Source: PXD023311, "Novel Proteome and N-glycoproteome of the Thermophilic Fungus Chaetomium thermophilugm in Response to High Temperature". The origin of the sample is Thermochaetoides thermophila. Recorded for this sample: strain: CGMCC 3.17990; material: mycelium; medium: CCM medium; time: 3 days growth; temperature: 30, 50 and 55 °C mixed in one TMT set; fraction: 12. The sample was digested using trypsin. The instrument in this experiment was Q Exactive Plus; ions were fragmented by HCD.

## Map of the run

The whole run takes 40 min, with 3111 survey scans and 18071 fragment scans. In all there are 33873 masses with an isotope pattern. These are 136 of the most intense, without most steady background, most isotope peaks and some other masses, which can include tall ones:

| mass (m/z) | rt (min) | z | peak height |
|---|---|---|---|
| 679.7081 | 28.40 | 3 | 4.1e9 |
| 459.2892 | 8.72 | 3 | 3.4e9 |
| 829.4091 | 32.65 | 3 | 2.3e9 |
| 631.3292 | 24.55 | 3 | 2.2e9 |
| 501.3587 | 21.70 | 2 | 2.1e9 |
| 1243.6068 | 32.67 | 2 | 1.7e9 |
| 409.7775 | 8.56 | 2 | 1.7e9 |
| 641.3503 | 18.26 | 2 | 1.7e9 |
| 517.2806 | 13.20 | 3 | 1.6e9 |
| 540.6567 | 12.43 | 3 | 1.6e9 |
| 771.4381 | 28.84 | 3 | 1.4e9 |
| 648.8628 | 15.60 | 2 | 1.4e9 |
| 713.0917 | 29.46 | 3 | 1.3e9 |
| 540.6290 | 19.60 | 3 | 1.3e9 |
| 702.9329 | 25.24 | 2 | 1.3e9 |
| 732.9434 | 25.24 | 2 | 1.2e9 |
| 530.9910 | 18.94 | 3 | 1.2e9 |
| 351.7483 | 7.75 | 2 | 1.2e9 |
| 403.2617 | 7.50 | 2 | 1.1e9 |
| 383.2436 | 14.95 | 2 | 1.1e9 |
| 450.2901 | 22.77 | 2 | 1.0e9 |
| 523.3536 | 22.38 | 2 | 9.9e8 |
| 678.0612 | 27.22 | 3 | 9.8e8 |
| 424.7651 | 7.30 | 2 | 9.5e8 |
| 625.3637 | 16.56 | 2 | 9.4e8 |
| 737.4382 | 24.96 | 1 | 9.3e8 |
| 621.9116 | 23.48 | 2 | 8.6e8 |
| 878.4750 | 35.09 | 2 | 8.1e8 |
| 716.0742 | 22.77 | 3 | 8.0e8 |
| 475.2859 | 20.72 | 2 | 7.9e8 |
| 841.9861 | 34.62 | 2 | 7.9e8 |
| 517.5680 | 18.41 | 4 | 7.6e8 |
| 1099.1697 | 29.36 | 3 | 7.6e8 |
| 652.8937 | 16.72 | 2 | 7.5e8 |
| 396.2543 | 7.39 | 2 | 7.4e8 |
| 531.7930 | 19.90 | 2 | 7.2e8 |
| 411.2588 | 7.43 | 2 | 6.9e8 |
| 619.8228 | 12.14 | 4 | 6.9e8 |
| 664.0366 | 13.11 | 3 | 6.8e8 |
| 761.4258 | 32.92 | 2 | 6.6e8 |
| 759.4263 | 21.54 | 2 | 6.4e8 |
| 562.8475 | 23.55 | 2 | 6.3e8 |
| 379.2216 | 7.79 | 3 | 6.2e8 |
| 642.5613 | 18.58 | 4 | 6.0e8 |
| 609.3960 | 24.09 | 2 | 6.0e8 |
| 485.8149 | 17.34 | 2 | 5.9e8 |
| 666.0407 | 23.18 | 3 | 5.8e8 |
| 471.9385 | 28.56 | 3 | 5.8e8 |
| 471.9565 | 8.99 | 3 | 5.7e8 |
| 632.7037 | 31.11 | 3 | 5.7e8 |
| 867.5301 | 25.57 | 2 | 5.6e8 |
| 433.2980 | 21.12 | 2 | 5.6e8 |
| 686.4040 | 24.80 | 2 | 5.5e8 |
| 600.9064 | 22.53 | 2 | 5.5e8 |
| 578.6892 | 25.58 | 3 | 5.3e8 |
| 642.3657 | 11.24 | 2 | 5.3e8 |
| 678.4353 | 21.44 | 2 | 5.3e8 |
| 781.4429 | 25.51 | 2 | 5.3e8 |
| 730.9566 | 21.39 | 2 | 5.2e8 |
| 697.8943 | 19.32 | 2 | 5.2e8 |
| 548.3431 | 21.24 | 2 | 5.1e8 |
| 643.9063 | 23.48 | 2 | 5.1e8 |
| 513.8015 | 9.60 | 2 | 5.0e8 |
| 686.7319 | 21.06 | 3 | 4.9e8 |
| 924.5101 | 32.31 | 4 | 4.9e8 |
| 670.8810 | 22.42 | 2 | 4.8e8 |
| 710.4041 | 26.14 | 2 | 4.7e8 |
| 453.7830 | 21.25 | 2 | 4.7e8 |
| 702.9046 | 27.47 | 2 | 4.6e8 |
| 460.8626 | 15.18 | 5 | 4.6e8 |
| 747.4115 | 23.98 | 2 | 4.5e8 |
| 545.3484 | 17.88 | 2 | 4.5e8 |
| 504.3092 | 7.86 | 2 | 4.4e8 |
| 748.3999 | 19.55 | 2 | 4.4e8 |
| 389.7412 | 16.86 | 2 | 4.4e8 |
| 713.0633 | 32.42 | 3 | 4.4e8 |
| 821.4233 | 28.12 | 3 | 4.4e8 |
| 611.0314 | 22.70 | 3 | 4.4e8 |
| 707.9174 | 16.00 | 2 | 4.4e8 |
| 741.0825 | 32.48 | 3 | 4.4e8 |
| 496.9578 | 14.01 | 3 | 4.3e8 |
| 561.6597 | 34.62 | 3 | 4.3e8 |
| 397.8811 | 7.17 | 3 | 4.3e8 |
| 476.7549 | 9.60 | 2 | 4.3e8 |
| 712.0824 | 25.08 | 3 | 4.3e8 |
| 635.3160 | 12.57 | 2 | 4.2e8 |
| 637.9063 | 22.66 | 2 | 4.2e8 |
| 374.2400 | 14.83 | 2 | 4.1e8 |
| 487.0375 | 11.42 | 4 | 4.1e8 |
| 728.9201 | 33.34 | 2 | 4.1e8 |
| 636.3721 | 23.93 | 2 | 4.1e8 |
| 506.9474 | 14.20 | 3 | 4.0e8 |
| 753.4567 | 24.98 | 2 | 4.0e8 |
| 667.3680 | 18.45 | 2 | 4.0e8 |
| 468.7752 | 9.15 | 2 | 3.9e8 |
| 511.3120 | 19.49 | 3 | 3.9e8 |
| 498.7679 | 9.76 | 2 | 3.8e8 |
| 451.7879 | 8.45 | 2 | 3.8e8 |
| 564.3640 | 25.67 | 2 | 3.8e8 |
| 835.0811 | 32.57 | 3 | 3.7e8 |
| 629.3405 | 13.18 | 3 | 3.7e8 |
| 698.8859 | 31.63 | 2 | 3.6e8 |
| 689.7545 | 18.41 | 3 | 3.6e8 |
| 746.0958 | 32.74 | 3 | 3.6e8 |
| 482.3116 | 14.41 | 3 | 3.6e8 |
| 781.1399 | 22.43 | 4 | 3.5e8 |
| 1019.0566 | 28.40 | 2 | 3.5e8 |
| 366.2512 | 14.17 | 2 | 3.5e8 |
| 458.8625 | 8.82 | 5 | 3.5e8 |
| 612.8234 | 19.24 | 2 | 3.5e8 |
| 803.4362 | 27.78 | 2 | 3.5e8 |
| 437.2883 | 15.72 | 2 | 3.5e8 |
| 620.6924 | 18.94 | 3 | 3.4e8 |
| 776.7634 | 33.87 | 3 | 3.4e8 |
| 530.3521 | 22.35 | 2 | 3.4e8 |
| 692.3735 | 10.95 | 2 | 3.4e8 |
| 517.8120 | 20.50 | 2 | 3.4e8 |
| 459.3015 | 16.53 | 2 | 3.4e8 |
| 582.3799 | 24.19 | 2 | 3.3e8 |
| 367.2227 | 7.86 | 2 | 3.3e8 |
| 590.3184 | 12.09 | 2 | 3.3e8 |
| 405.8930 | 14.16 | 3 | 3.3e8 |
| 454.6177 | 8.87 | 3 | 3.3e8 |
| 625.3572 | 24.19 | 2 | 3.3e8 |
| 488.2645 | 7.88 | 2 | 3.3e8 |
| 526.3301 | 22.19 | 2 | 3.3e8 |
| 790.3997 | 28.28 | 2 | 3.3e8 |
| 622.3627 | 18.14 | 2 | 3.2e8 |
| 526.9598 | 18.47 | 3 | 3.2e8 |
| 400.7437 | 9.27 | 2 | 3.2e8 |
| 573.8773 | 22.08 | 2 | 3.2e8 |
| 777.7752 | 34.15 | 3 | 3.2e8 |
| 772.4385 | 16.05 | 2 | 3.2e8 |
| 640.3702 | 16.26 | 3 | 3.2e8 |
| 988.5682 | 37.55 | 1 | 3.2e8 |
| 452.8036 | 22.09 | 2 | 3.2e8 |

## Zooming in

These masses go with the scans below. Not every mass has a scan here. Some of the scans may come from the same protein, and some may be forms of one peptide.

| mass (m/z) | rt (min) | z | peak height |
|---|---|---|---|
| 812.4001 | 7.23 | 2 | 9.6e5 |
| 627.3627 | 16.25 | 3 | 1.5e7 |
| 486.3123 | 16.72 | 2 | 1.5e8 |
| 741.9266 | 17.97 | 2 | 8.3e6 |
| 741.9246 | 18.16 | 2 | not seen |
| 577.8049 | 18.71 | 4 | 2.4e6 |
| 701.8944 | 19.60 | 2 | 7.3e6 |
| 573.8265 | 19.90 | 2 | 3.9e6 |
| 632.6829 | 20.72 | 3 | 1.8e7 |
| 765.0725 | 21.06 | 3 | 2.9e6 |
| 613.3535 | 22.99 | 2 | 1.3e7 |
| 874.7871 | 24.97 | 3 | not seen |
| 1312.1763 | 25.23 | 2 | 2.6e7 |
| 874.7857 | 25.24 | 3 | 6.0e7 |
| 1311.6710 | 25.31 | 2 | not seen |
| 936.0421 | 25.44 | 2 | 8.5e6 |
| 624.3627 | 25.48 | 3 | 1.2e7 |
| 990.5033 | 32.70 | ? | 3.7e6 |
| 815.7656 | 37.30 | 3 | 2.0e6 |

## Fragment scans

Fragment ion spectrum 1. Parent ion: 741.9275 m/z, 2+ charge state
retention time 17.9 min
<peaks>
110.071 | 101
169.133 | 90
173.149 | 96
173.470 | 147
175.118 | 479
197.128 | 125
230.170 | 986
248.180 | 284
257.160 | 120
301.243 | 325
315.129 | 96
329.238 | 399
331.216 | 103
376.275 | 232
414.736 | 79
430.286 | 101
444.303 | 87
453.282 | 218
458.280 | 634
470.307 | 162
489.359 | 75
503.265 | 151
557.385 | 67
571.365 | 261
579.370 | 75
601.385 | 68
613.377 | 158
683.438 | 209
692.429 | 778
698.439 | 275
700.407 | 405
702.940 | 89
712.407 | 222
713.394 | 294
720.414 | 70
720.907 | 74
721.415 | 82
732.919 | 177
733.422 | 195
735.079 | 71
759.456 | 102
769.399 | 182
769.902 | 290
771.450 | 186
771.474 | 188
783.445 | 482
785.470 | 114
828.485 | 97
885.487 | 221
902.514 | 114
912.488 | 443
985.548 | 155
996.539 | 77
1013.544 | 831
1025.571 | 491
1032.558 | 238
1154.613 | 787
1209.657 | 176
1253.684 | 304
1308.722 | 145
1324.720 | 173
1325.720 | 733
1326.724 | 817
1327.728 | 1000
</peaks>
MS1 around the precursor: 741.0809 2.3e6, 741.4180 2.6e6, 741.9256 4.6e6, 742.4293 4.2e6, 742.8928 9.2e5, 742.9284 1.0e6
Interpretation: (+229.16)-VEIEAGGQPVVR
Probability: 99%
From: Kinesin-like protein (CTHT_0034320, G0S663, Chaetomium thermophilum)
Ions assigned: 169.133 (internal-PV-CO), 175.118 (y1), 197.128 (internal-PV), 230.170 (whole tag), 257.160 (y2-NH3), 301.243 (a1), 315.129 (internal-EAGG), 329.238 (b1), 430.286 (a2), 453.282 (y4-NH3), 458.280 (b2), 470.307 (y4), 571.365 (b3), 700.407 (b4), 712.407 (y7), 732.919 (precursor-H2O++), 733.422 (precursor-H2O++ isotope), 771.450 (b5), 783.445 (y8), 885.487 (b7), 912.488 (y9), 985.548 (a8), 1013.544 (b8), 1025.571 (y10), 1154.613 (y11), 1209.657 (b10), 1308.722 (b11)

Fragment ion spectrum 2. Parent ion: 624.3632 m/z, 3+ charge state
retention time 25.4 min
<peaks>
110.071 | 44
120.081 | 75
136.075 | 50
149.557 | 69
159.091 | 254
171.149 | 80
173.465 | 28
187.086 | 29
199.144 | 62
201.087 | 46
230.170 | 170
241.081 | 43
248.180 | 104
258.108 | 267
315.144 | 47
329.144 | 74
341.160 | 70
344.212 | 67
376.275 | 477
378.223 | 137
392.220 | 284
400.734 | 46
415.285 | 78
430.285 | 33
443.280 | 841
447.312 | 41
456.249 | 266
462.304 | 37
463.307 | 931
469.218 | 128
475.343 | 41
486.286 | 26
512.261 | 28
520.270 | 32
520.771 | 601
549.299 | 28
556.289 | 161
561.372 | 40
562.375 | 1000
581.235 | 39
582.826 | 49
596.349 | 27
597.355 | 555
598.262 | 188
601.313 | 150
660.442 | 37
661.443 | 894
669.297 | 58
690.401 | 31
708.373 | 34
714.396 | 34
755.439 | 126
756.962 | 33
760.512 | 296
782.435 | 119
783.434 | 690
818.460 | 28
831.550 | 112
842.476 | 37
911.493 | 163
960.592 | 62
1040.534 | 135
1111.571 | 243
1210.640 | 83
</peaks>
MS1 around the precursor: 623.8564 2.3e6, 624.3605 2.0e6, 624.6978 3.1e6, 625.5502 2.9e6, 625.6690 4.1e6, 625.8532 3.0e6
Interpretation: (+229.16)-NVPGWQEAVVVSK(+229.16)
Probability: 99%
From: Ribose-phosphate pyrophosphokinase 1 (CTHT_0032280, G0S554, Chaetomium thermophilum)
Ions assigned: 159.091 (Imm-W), 171.149 (internal-VV-CO), 199.144 (internal-VV), 201.087 (internal-EA), 230.170 (whole tag), 258.108 (internal-QE), 315.144 (internal-WQ), 329.144 (internal-QEA), 341.160 (internal-PGW), 344.212 (b1), 376.275 (y1), 415.285 (a2), 443.280 (b2), 463.307 (y2), 469.218 (internal-PGWQ), 562.375 (y3), 597.355 (b4), 598.262 (internal-PGWQE), 661.443 (y4), 669.297 (internal-PGWQEA), 755.439 (y12-H2O++), 760.512 (y5), 783.434 (b5), 831.550 (y6), 911.493 (b6), 960.592 (y7), 1040.534 (b7), 1111.571 (b8), 1210.640 (b9)

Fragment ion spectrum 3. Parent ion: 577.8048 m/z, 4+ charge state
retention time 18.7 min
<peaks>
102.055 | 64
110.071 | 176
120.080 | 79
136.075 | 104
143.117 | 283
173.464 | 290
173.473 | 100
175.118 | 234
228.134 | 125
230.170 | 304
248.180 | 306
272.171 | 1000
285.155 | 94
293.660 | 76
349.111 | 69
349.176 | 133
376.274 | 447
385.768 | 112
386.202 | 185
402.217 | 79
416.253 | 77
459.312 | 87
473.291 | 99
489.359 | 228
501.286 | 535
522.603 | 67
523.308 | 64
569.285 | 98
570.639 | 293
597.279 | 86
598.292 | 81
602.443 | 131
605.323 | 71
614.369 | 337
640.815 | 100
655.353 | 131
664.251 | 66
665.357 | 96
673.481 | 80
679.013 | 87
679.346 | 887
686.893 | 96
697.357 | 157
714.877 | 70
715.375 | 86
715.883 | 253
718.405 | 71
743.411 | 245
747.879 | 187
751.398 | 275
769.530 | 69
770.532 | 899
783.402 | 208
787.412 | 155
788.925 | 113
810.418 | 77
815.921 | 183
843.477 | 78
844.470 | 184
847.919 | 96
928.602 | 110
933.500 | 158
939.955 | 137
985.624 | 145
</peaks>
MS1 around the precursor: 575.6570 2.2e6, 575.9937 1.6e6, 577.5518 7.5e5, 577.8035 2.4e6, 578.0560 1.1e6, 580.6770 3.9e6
Interpretation: (+229.16)-DGVIEATIDREHGYM(+15.99)K(+229.16)
Probability: 99%
From: 26S proteasome regulatory subunit-like protein (CTHT_0016490, G0S2A0, Chaetomium thermophilum)
Ions assigned: 102.055 (Imm-E), 110.071 (Imm-H), 136.075 (Imm-Y), 230.170 (whole tag), 376.274 (y1), 402.217 (b2), 459.312 (y2-CH4SO), 473.291 (a3), 501.286 (b3), 522.603 (b12+++), 523.308 (y2), 614.369 (b4), 640.815 (y8++), 665.357 (y9-CH4SO++), 697.357 (y9++), 714.877 (b11++), 715.375 (b11++ isotope), 715.883 (y10-CH4SO++), 743.411 (b5), 747.879 (y10++), 783.402 (b12++), 815.921 (y12-CH4SO++), 847.919 (y12++)

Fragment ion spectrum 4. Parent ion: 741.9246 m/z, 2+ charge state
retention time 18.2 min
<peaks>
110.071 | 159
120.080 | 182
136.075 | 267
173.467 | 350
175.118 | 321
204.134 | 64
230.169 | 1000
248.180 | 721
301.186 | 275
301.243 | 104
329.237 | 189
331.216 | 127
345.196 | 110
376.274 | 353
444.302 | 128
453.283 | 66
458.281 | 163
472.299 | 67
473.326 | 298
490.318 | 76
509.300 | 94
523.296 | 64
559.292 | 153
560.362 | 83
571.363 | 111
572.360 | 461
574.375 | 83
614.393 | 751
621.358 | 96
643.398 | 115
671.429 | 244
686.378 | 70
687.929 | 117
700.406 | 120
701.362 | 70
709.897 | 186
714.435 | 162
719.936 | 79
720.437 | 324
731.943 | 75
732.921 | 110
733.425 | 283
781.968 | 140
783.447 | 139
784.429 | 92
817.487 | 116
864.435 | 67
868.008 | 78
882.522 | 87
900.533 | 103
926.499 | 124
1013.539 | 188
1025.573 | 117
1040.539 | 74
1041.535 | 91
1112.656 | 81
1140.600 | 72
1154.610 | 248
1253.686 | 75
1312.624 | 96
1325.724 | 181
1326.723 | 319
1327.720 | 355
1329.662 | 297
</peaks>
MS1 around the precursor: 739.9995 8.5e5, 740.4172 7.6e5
Same precursor as scan 1 and at about the same time. Recurring here: that scan's b2, b3, b4, b8, y1, y8, y10 and y11.
Interpretation: (+229.16)-VEIEAGGQPVVR
Probability: 99%
From: Kinesin-like protein (CTHT_0034320, G0S663, Chaetomium thermophilum)
Ions assigned: 175.118 (y1), 230.169 (whole tag), 301.243 (a1), 329.237 (b1), 453.283 (y4-NH3), 458.281 (b2), 571.363 (b3), 700.406 (b4), 732.921 (precursor-H2O++), 783.447 (y8), 1013.539 (b8), 1025.573 (y10), 1154.610 (y11)
Apparently also in the isolation window: (+229.16)-DVDAAYMNK(+229.16), charge 2, m/z 742.90; its peaks: 376.274 (y1), 490.318 (y2), 559.292 (b3), 621.358 (y3), 701.362 (b5), 926.499 (y6)

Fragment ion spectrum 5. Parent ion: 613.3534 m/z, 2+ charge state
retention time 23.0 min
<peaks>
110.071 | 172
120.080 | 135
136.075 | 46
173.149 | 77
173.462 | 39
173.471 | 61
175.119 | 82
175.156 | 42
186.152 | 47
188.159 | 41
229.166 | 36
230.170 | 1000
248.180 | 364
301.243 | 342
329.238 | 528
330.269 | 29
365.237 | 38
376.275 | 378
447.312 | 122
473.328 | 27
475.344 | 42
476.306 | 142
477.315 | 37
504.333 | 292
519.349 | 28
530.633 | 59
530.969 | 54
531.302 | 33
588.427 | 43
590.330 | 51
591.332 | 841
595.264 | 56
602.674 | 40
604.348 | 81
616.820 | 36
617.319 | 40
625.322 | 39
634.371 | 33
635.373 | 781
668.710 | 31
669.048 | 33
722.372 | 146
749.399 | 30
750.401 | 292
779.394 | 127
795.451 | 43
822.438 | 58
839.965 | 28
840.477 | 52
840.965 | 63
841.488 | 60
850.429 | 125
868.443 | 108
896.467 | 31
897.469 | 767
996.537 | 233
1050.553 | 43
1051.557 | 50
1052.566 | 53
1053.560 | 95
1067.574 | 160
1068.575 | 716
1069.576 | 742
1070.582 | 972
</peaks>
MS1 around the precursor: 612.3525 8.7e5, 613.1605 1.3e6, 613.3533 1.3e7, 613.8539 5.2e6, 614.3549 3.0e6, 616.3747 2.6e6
Interpretation: (+229.16)-VFDMGAK(+229.16)
Probability: 99%
From: Kinesin-like protein (CTHT_0034320, G0S663, Chaetomium thermophilum)
Ions assigned: 120.080 (Imm-F), 230.170 (whole tag), 301.243 (a1), 329.238 (b1), 376.275 (y1), 447.312 (y2), 476.306 (b2), 504.333 (y3), 591.332 (b3), 604.348 (precursor-H2O++), 635.373 (y4), 722.372 (b4), 750.401 (y5), 779.394 (b5), 822.438 (a6), 850.429 (b6), 897.469 (y6)

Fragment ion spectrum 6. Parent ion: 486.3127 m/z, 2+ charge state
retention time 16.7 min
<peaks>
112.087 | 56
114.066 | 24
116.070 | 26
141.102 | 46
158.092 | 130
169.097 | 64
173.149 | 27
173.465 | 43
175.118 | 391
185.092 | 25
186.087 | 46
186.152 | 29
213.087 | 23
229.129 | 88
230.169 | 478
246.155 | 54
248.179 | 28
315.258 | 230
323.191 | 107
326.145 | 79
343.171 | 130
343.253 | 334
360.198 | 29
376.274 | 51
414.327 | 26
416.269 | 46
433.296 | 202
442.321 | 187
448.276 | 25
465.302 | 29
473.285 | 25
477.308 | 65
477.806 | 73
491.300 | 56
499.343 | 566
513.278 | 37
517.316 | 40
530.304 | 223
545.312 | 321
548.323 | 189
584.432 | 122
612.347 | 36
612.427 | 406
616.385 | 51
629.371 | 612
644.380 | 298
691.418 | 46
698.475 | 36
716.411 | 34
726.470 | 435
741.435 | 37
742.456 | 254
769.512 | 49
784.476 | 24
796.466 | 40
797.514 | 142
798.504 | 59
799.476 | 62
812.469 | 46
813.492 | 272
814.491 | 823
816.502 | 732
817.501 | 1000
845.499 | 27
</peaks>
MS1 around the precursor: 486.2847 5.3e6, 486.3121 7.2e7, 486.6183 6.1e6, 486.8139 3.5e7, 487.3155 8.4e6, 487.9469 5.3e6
Interpretation: (+229.16)-IVGINAR
Probability: 99%
From: rRNA 2'-O-methyltransferase fibrillarin (CTHT_0067980, G0SGY2, Chaetomium thermophilum)
Ions assigned: 112.087 (Imm-R-NH3), 158.092 (y1-NH3), 175.118 (y1), 186.087 (internal-NA), 229.129 (y2-NH3), 230.169 (whole tag), 246.155 (y2), 315.258 (a1), 343.171 (y3-NH3), 343.253 (b1), 360.198 (y3), 414.327 (a2), 442.321 (b2), 473.285 (y4), 477.308 (precursor-H2O++), 477.806 (precursor-H2O++ isotope), 499.343 (b3), 513.278 (y5-NH3), 530.304 (y5), 584.432 (a4), 612.347 (y6-NH3), 612.427 (b4), 629.371 (y6), 698.475 (a5), 726.470 (b5), 769.512 (a6), 797.514 (b6)

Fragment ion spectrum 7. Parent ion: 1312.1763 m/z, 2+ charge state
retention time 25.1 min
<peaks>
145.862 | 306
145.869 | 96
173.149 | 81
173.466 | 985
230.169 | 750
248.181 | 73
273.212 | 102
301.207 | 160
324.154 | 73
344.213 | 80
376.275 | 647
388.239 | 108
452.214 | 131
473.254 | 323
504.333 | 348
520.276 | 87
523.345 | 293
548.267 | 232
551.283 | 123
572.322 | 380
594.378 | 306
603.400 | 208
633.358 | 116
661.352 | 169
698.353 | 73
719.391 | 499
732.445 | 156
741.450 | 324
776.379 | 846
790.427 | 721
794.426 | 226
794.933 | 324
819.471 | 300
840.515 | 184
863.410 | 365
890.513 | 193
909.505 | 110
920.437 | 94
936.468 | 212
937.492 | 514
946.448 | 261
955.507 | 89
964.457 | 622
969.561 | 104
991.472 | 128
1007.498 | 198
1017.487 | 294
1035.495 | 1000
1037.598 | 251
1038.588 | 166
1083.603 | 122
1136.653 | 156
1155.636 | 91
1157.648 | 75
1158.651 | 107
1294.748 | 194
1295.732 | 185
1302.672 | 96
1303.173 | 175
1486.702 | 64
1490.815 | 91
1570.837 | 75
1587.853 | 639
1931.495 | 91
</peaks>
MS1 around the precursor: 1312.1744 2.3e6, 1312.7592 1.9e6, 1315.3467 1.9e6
Interpretation: (+229.16)-ASC(+57.02)IDSTAPPEQVFASEVQK(+229.16) as its M+1 isotope
Probability: 99%
From: rRNA 2'-O-methyltransferase fibrillarin (CTHT_0067980, G0SGY2, Chaetomium thermophilum)
Ions assigned: 230.169 (whole tag), 273.212 (a1), 301.207 (b1), 324.154 (internal-PPE), 376.275 (y1), 388.239 (b2), 452.214 (internal-PPEQ), 504.333 (y2), 520.276 (a3), 548.267 (b3), 551.283 (internal-PPEQV), 603.400 (y3), 633.358 (a4), 661.352 (b4), 698.353 (internal-PPEQVF), 732.445 (y4), 776.379 (b5), 794.426 (y12++), 794.933 (y12++ isotope), 819.471 (y5), 863.410 (b6), 890.513 (y6), 936.468 (a7), 946.448 (b7-H2O), 964.457 (b7), 1007.498 (a8), 1017.487 (b8-H2O), 1035.495 (b8), 1136.653 (y8), 1302.672 (precursor-H2O++), 1303.173 (precursor-NH3++), 1486.702 (b12), 1490.815 (y11), 1570.837 (y12-NH3), 1587.853 (y12)

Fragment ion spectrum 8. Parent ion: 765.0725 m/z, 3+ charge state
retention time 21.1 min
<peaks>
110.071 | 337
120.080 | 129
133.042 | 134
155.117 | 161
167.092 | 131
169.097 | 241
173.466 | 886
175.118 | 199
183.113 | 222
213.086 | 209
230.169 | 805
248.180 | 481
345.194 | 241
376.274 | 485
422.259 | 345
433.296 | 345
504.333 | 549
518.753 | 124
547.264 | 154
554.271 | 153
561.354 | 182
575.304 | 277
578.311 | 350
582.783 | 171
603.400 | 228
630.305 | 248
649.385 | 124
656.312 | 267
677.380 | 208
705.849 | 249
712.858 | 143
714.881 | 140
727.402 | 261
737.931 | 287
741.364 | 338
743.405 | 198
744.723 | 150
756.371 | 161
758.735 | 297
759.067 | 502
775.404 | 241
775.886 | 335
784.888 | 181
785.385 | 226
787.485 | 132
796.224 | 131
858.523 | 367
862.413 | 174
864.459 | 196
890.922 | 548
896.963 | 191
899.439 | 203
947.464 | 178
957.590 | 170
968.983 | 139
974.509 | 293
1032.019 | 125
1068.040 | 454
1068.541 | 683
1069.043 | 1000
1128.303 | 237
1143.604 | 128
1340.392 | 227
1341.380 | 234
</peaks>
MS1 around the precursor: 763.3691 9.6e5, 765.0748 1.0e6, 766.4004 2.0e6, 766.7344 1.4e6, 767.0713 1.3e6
Interpretation: (+229.16)-DGVIEATIDREHGYMK(+229.16) as its M+1 isotope
Probability: 65%
Could also be: anything else (35%)
From: 26S proteasome regulatory subunit-like protein (CTHT_0016490, G0S2A0, Chaetomium thermophilum), if the peptide is right
Ions assigned: 110.071 (Imm-H), 230.169 (whole tag), 345.194 (b1), 376.274 (y1), 575.304 (y7++), 714.881 (b11++), 727.402 (y4), 743.405 (b5), 758.735 (precursor-H2O+++), 759.067 (precursor-NH3+++), 775.404 (y11++), 864.459 (y5), 974.509 (y15++), 1143.604 (b9)

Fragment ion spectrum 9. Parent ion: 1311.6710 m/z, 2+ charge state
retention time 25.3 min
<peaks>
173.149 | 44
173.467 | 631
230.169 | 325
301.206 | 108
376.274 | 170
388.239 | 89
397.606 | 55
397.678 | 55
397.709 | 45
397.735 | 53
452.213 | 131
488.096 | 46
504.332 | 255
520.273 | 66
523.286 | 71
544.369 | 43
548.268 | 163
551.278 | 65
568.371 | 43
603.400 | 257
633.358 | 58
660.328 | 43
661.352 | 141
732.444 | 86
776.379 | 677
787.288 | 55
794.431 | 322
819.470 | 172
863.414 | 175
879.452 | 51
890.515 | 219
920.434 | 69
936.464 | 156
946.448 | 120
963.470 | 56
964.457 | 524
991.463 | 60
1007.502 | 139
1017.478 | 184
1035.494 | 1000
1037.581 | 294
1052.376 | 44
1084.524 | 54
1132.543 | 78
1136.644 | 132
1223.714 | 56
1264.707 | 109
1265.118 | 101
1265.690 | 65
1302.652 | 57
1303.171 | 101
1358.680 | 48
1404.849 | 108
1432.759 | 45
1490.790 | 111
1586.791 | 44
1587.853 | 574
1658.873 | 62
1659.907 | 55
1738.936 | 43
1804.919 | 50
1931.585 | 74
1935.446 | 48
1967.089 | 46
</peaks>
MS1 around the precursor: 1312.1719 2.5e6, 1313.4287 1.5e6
Interpretation: (+229.16)-ASC(+57.02)IDSTAPPEQVFASEVQK(+229.16)
Probability: 99%
From: rRNA 2'-O-methyltransferase fibrillarin (CTHT_0067980, G0SGY2, Chaetomium thermophilum)
Ions assigned: 230.169 (whole tag), 301.206 (b1), 376.274 (y1), 388.239 (b2), 452.213 (internal-PPEQ), 504.332 (y2), 520.273 (a3), 548.268 (b3), 551.278 (internal-PPEQV), 603.400 (y3), 633.358 (a4), 661.352 (b4), 732.444 (y4), 776.379 (b5), 794.431 (y12++), 819.470 (y5), 863.414 (b6), 890.515 (y6), 936.464 (a7), 946.448 (b7-H2O), 964.457 (b7), 1007.502 (a8), 1017.478 (b8-H2O), 1035.494 (b8), 1037.581 (y7), 1132.543 (b9), 1136.644 (y8), 1264.707 (y9), 1303.171 (precursor-NH3++), 1490.790 (y11), 1587.853 (y12), 1658.873 (y13)

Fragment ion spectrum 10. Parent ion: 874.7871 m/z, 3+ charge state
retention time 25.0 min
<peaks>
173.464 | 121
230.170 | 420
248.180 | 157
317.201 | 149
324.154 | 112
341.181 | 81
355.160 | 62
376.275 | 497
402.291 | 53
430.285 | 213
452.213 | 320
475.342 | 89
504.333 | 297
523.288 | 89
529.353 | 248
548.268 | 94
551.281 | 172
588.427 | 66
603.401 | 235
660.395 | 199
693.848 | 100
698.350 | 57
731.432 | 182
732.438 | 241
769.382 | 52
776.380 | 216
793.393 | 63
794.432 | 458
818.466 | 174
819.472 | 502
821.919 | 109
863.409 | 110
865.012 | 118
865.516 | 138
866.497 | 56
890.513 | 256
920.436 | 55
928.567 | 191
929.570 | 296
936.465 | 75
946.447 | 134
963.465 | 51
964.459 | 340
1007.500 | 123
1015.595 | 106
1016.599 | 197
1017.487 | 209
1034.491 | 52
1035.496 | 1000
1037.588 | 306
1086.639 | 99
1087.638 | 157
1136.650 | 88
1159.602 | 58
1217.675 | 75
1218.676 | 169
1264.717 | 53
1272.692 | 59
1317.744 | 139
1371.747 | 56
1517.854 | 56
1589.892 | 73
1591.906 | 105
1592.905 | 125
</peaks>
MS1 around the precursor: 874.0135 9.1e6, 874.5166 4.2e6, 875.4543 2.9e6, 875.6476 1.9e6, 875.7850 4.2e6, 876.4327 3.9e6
Same neutral mass as scan 9, at another charge and at about the same time. The peaks in common include scan 9's y3, y4, y5, y6, y7, y8, y9 and y12++.
Interpretation: (+229.16)-ASC(+57.02)IDSTAPPEQVFASEVQK(+229.16)
Probability: 98%
From: rRNA 2'-O-methyltransferase fibrillarin (CTHT_0067980, G0SGY2, Chaetomium thermophilum)
Ions assigned: 230.170 (whole tag), 324.154 (internal-PPE), 355.160 (internal-PEQ), 376.275 (y1), 452.213 (internal-PPEQ), 504.333 (y2), 548.268 (b3), 551.281 (internal-PPEQV), 603.401 (y3), 698.350 (internal-PPEQVF), 732.438 (y4), 776.380 (b5), 794.432 (y12++), 819.472 (y5), 863.409 (b6), 890.513 (y6), 936.465 (a7), 946.447 (b7-H2O), 964.459 (b7), 1007.500 (a8), 1017.487 (b8-H2O), 1035.496 (b8), 1037.588 (y7), 1136.650 (y8), 1264.717 (y9)
Apparently also in the isolation window: (+229.16)-SIVMASPNELVK(+229.16), charge 2, m/z 873.52; its peaks: 430.285 (b2), 475.342 (y2), 529.353 (b3), 588.427 (y3), 660.395 (b4), 731.432 (b5), 818.466 (b6), 928.567 (y6), 1015.595 (y7), 1086.639 (y8), 1217.675 (y9)

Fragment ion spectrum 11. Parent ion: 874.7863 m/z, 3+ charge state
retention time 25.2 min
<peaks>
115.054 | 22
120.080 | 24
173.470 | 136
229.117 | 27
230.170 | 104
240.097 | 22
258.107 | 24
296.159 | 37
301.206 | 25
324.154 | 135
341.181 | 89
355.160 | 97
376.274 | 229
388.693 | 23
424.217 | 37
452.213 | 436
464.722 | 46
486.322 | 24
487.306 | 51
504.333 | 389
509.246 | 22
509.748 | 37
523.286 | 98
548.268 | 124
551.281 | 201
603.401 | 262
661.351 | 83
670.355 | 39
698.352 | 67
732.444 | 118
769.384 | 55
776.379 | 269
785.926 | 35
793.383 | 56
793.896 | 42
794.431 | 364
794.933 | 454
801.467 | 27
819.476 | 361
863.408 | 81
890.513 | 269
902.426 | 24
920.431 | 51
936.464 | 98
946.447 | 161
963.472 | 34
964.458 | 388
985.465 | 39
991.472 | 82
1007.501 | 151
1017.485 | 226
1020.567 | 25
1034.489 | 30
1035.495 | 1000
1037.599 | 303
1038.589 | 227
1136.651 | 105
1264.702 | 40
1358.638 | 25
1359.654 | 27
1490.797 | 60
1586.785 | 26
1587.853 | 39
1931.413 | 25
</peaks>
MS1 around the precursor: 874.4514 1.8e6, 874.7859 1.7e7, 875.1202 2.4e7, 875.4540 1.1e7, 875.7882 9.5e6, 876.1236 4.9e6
Same precursor as scan 10 and at about the same time. Recurring here: that scan's y2, y3, y4, y5, y6, y8, y9 and y12++.
Interpretation: (+229.16)-ASC(+57.02)IDSTAPPEQVFASEVQK(+229.16)
Probability: 99%
From: rRNA 2'-O-methyltransferase fibrillarin (CTHT_0067980, G0SGY2, Chaetomium thermophilum)
Ions assigned: 120.080 (Imm-F), 229.117 (internal-ID), 230.170 (whole tag), 240.097 (internal-EQ-H2O), 258.107 (internal-EQ), 301.206 (b1), 324.154 (internal-PPE), 355.160 (internal-PEQ), 376.274 (y1), 452.213 (internal-PPEQ), 486.322 (y2-H2O), 487.306 (y2-NH3), 504.333 (y2), 548.268 (b3), 551.281 (internal-PPEQV), 603.401 (y3), 661.351 (b4), 698.352 (internal-PPEQVF), 732.444 (y4), 776.379 (b5), 794.431 (y12++), 794.933 (y12++ isotope), 801.467 (y5-H2O), 819.476 (y5), 863.408 (b6), 890.513 (y6), 936.464 (a7), 946.447 (b7-H2O), 964.458 (b7), 1007.501 (a8), 1017.485 (b8-H2O), 1035.495 (b8), 1136.651 (y8), 1264.702 (y9), 1358.638 (b11), 1490.797 (y11), 1587.853 (y12)

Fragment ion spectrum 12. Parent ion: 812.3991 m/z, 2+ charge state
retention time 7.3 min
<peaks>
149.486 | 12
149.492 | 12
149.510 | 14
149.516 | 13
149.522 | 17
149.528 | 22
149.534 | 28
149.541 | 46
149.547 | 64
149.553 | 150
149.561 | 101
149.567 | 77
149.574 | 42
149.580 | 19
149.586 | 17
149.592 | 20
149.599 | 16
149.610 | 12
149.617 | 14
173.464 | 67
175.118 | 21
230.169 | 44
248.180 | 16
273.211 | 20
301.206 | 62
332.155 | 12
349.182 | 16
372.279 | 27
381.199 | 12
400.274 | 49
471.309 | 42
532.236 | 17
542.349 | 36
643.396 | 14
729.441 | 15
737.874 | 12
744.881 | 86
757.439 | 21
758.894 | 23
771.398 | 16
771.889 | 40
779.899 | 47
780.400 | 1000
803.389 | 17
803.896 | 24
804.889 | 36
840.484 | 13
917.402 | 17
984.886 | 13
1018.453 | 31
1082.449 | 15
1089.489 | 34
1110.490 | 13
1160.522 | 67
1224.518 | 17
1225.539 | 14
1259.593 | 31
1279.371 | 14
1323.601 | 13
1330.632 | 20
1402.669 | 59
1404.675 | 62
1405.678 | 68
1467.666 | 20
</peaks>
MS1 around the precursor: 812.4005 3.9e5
Interpretation: (+229.16)-AVAATNM(+15.99)NQESSR
Probability: 90%
From: Kinesin-like protein (CTHT_0034320, G0S663, Chaetomium thermophilum)
Ions assigned: 175.118 (y1), 230.169 (whole tag), 273.211 (a1), 301.206 (b1), 332.155 (y3-NH3), 349.182 (y3), 372.279 (a2), 400.274 (b2), 471.309 (b3), 542.349 (b4), 643.396 (b5), 729.441 (a6), 757.439 (b6), 780.400 (precursor-CH4SO++), 803.389 (precursor-H2O++), 803.896 (precursor-H2O++ isotope), 917.402 (y8-CH4SO), 1018.453 (y9-CH4SO), 1082.449 (y9), 1089.489 (y10-CH4SO), 1160.522 (y11-CH4SO), 1224.518 (y11), 1259.593 (y12-CH4SO), 1323.601 (y12)

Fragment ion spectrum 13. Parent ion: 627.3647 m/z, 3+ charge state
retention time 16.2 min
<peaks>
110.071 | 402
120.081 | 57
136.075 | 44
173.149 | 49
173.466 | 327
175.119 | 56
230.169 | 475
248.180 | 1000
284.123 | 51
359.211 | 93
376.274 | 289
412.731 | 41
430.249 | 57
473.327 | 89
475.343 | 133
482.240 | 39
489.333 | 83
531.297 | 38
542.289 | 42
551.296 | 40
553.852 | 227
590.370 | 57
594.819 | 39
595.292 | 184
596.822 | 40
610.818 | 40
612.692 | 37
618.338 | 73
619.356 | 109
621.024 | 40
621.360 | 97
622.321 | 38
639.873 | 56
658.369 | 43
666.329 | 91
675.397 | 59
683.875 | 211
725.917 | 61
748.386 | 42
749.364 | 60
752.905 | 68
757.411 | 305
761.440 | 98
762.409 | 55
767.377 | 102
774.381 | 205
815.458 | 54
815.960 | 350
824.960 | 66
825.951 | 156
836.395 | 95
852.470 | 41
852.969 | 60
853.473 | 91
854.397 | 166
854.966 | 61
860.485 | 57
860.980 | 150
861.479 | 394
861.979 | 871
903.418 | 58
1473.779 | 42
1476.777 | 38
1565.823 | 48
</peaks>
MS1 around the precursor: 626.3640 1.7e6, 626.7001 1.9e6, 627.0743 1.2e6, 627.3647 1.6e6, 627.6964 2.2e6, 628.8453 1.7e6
Interpretation: (+229.16)-EATAGDEMLK(+229.16)K(+229.16)
Probability: 99%
From: DNA mismatch repair protein HSM3 N-terminal domain-containing protein (CTHT_0032000, G0S4X4, Chaetomium thermophilum)
Ions assigned: 230.169 (whole tag), 359.211 (b1), 376.274 (y1), 430.249 (b2), 489.333 (y4++), 531.297 (b3), 553.852 (y5++), 621.360 (precursor-H2O+++), 639.873 (y7++), 675.397 (y8++), 725.917 (y9++), 752.905 (b10++), 761.440 (y10++), 774.381 (b6), 903.418 (b7)

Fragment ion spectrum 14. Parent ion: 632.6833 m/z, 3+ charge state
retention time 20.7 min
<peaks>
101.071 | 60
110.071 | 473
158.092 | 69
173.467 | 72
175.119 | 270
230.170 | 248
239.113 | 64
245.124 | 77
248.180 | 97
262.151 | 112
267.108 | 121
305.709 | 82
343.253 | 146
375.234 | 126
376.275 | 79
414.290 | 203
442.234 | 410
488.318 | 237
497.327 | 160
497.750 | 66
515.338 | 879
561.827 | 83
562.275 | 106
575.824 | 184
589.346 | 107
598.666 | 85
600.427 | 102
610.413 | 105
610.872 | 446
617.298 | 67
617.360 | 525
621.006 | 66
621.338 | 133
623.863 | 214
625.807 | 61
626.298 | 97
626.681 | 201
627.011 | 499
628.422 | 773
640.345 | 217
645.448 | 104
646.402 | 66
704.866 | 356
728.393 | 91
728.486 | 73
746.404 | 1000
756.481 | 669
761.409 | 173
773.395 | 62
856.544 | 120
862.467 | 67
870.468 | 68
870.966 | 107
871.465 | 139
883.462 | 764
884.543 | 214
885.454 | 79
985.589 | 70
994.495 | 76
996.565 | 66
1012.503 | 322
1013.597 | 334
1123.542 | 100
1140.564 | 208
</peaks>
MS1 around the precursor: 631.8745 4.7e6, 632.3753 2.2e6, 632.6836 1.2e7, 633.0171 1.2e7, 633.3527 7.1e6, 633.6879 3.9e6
Interpretation: (+229.16)-LATLQQEHEELLSR
Probability: 99%
From: Kinesin-like protein (CTHT_0034320, G0S663, Chaetomium thermophilum)
Ions assigned: 101.071 (Imm-Q), 110.071 (Imm-H), 158.092 (y1-NH3), 175.119 (y1), 230.170 (whole tag), 239.113 (internal-EH-CO), 245.124 (y2-NH3), 262.151 (y2), 267.108 (internal-EH), 343.253 (b1), 375.234 (y3), 414.290 (b2), 442.234 (y7++), 488.318 (y4), 497.327 (b3-H2O), 497.750 (y8-H2O++), 515.338 (b3), 562.275 (y9-NH3++), 575.824 (b8++), 600.427 (a4), 610.413 (b4-H2O), 617.360 (y5), 625.807 (y10-H2O++), 626.298 (y10-NH3++), 626.681 (precursor-H2O+++), 627.011 (precursor-NH3+++), 628.422 (b4), 640.345 (b9++), 704.866 (b10++), 728.393 (y6-H2O), 728.486 (a5), 746.404 (y6), 756.481 (b5), 761.409 (b11++), 856.544 (a6), 883.462 (y7), 884.543 (b6), 994.495 (y8-H2O), 1012.503 (y8), 1123.542 (y9-NH3), 1140.564 (y9)

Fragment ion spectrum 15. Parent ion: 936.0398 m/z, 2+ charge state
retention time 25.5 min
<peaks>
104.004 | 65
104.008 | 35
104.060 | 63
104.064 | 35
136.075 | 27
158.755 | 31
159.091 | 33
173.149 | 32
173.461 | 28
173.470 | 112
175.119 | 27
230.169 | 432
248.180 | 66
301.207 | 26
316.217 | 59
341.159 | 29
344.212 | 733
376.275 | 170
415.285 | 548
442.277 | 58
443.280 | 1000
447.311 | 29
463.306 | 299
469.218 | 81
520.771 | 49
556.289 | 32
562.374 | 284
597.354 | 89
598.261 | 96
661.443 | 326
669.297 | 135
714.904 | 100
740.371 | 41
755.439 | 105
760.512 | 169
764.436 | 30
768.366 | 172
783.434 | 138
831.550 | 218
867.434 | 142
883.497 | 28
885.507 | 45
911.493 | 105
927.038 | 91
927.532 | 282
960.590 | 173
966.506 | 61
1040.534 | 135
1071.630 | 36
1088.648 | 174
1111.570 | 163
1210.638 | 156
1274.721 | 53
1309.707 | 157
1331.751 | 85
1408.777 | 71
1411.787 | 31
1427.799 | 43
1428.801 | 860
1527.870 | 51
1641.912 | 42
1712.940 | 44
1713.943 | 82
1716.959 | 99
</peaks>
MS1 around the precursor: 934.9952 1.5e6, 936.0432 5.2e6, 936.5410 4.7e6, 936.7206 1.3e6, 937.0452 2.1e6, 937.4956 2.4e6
Same neutral mass as scan 2, in a different charge state and at about the same time. Shared peaks include scan 2's b9, y1, y2, y3, y4, y5, y6 and y7.
Interpretation: (+229.16)-NVPGWQEAVVVSK(+229.16)
Probability: 99%
From: Ribose-phosphate pyrophosphokinase 1 (CTHT_0032280, G0S554, Chaetomium thermophilum)
Ions assigned: 159.091 (Imm-W), 230.169 (whole tag), 316.217 (a1), 341.159 (internal-PGW), 344.212 (b1), 376.275 (y1), 415.285 (a2), 443.280 (b2), 463.306 (y2), 469.218 (internal-PGWQ), 562.374 (y3), 597.354 (b4), 598.261 (internal-PGWQE), 661.443 (y4), 669.297 (internal-PGWQEA), 714.904 (y11++), 755.439 (y12-H2O++), 760.512 (y5), 764.436 (y12++), 783.434 (b5), 831.550 (y6), 883.497 (a6), 911.493 (b6), 927.038 (precursor-H2O++), 927.532 (precursor-NH3++), 960.590 (y7), 1040.534 (b7), 1071.630 (y8-NH3), 1088.648 (y8), 1111.570 (b8), 1210.638 (b9), 1274.721 (y9), 1309.707 (b10), 1331.751 (y10), 1408.777 (b11), 1411.787 (y11-NH3), 1428.801 (y11), 1527.870 (y12)

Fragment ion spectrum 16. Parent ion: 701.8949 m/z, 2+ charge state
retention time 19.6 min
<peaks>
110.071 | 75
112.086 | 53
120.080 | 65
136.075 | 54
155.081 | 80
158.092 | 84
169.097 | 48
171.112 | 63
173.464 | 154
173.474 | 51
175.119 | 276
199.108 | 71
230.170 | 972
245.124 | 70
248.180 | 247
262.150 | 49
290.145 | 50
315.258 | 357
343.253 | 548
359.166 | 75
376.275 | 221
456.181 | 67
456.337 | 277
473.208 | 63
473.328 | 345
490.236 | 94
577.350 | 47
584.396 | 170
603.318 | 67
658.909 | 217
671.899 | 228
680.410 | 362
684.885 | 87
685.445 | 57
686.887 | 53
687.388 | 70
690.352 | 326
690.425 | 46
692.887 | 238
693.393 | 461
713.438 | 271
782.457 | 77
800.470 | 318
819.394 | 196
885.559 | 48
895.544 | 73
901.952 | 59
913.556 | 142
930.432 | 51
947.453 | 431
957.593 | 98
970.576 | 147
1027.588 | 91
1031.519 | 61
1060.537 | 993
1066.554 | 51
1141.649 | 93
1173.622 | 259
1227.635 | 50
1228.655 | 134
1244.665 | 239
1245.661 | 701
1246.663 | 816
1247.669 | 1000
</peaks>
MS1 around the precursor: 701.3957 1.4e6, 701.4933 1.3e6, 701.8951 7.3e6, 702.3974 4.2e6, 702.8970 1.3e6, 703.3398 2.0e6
Interpretation: (+229.16)-ILQESLGGNSR
Probability: 99%
From: Kinesin-like protein (CTHT_0034320, G0S663, Chaetomium thermophilum)
Ions assigned: 112.086 (Imm-R-NH3), 158.092 (y1-NH3), 171.112 (internal-LG), 175.119 (y1), 230.170 (whole tag), 245.124 (y2-NH3), 262.150 (y2), 315.258 (a1), 343.253 (b1), 359.166 (y3-NH3), 456.337 (b2), 473.208 (y5-NH3), 490.236 (y5), 584.396 (b3), 603.318 (y6), 685.445 (a4), 690.352 (y7), 692.887 (precursor-H2O++), 713.438 (b4), 782.457 (b5-H2O), 800.470 (b5), 819.394 (y8), 885.559 (a6), 895.544 (b6-H2O), 913.556 (b6), 930.432 (y9-NH3), 947.453 (y9), 970.576 (b7), 1027.588 (b8), 1060.537 (y10), 1141.649 (b9)

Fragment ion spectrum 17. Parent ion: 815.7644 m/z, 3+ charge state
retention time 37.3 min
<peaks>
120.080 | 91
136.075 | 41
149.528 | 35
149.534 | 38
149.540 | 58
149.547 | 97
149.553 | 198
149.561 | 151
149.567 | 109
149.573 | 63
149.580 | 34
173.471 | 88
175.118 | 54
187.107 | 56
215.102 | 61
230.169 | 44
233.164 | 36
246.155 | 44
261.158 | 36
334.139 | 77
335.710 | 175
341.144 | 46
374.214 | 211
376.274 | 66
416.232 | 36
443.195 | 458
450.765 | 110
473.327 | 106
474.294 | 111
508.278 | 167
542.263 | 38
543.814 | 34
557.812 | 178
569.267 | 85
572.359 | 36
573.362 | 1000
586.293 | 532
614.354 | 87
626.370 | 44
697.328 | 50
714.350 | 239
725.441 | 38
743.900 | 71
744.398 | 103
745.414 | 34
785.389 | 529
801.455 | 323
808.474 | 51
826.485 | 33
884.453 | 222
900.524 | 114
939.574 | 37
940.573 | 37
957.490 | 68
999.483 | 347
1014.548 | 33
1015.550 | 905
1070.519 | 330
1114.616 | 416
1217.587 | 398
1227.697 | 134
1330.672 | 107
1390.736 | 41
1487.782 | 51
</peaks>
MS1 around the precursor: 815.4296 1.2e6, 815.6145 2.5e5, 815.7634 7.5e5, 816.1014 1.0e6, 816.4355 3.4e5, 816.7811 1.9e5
Interpretation: (+229.16)-MLVPMVDVIFADVAQPDQAR as its M+1 isotope
Probability: 99%
From: rRNA 2'-O-methyltransferase fibrillarin (CTHT_0067980, G0SGY2, Chaetomium thermophilum)
Ions assigned: 120.080 (Imm-F), 175.118 (y1), 187.107 (internal-VD-CO), 215.102 (internal-VD), 230.169 (whole tag), 233.164 (internal-IF-CO), 246.155 (y2), 261.158 (internal-IF), 334.139 (internal-FAD), 341.144 (internal-QPD), 374.214 (y3), 443.195 (internal-PMVD), 474.294 (b2), 542.263 (internal-PMVDV), 569.267 (y5-NH3), 573.362 (b3), 586.293 (y5), 697.328 (y6-NH3), 714.350 (y6), 785.389 (y7), 801.455 (b5), 884.453 (y8), 900.524 (b6), 999.483 (y9), 1015.550 (b7), 1070.519 (y10), 1114.616 (b8), 1217.587 (y11), 1227.697 (b9), 1330.672 (y12)

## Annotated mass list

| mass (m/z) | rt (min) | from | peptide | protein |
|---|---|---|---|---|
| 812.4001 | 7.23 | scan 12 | (+229.16)-AVAATNM(+15.99)NQESSR | Kinesin-like protein (G0S663) |
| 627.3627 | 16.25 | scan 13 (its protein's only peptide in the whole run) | (+229.16)-EATAGDEMLK(+229.16)K(+229.16) | DNA mismatch repair protein HSM3 N-terminal domain-containing protein (G0S4X4) (rests on one peptide) |
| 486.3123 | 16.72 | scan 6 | (+229.16)-IVGINAR | rRNA 2'-O-methyltransferase fibrillarin (G0SGY2) |
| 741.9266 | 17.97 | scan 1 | (+229.16)-VEIEAGGQPVVR | Kinesin-like protein (G0S663) |
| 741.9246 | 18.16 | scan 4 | (+229.16)-VEIEAGGQPVVR | Kinesin-like protein (G0S663) |
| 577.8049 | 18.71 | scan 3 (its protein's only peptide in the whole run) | (+229.16)-DGVIEATIDREHGYM(+15.99)K(+229.16) | 26S proteasome regulatory subunit-like protein (G0S2A0) (rests on one peptide) |
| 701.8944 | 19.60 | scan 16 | (+229.16)-ILQESLGGNSR | Kinesin-like protein (G0S663) |
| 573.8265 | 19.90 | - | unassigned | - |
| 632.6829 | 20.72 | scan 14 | (+229.16)-LATLQQEHEELLSR | Kinesin-like protein (G0S663) |
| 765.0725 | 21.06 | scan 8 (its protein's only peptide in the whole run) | (+229.16)-DGVIEATIDREHGYMK(+229.16) as its M+1 isotope (uncertain) | 26S proteasome regulatory subunit-like protein (G0S2A0), if the peptide is right (rests on one peptide) |
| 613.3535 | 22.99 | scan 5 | (+229.16)-VFDMGAK(+229.16) | Kinesin-like protein (G0S663) |
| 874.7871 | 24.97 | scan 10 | (+229.16)-ASC(+57.02)IDSTAPPEQVFASEVQK(+229.16) | rRNA 2'-O-methyltransferase fibrillarin (G0SGY2) |
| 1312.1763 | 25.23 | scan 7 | (+229.16)-ASC(+57.02)IDSTAPPEQVFASEVQK(+229.16) as its M+1 isotope | rRNA 2'-O-methyltransferase fibrillarin (G0SGY2) |
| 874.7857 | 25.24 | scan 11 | (+229.16)-ASC(+57.02)IDSTAPPEQVFASEVQK(+229.16) | rRNA 2'-O-methyltransferase fibrillarin (G0SGY2) |
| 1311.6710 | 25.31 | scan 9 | (+229.16)-ASC(+57.02)IDSTAPPEQVFASEVQK(+229.16) | rRNA 2'-O-methyltransferase fibrillarin (G0SGY2) |
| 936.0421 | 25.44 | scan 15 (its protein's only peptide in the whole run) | (+229.16)-NVPGWQEAVVVSK(+229.16) | Ribose-phosphate pyrophosphokinase 1 (G0S554) (rests on one peptide) |
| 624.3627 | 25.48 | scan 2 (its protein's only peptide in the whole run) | (+229.16)-NVPGWQEAVVVSK(+229.16) | Ribose-phosphate pyrophosphokinase 1 (G0S554) (rests on one peptide) |
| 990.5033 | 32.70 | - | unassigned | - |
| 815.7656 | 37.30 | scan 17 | (+229.16)-MLVPMVDVIFADVAQPDQAR as its M+1 isotope | rRNA 2'-O-methyltransferase fibrillarin (G0SGY2) |

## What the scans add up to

- Scans 1, 4, 5, 12, 14 and 16: 5 peptides of Kinesin-like protein (CTHT_0034320, G0S663, Chaetomium thermophilum). These scans cover residues 21-32, 55-61, 196-208, 291-301 and 650-663 of its 939 residues.
- Scans 6, 7, 9, 10, 11 and 17: 3 peptides of rRNA 2'-O-methyltransferase fibrillarin (CTHT_0067980, G0SGY2, Chaetomium thermophilum). These scans cover residues 218-244 and 259-278 of its 313 residues.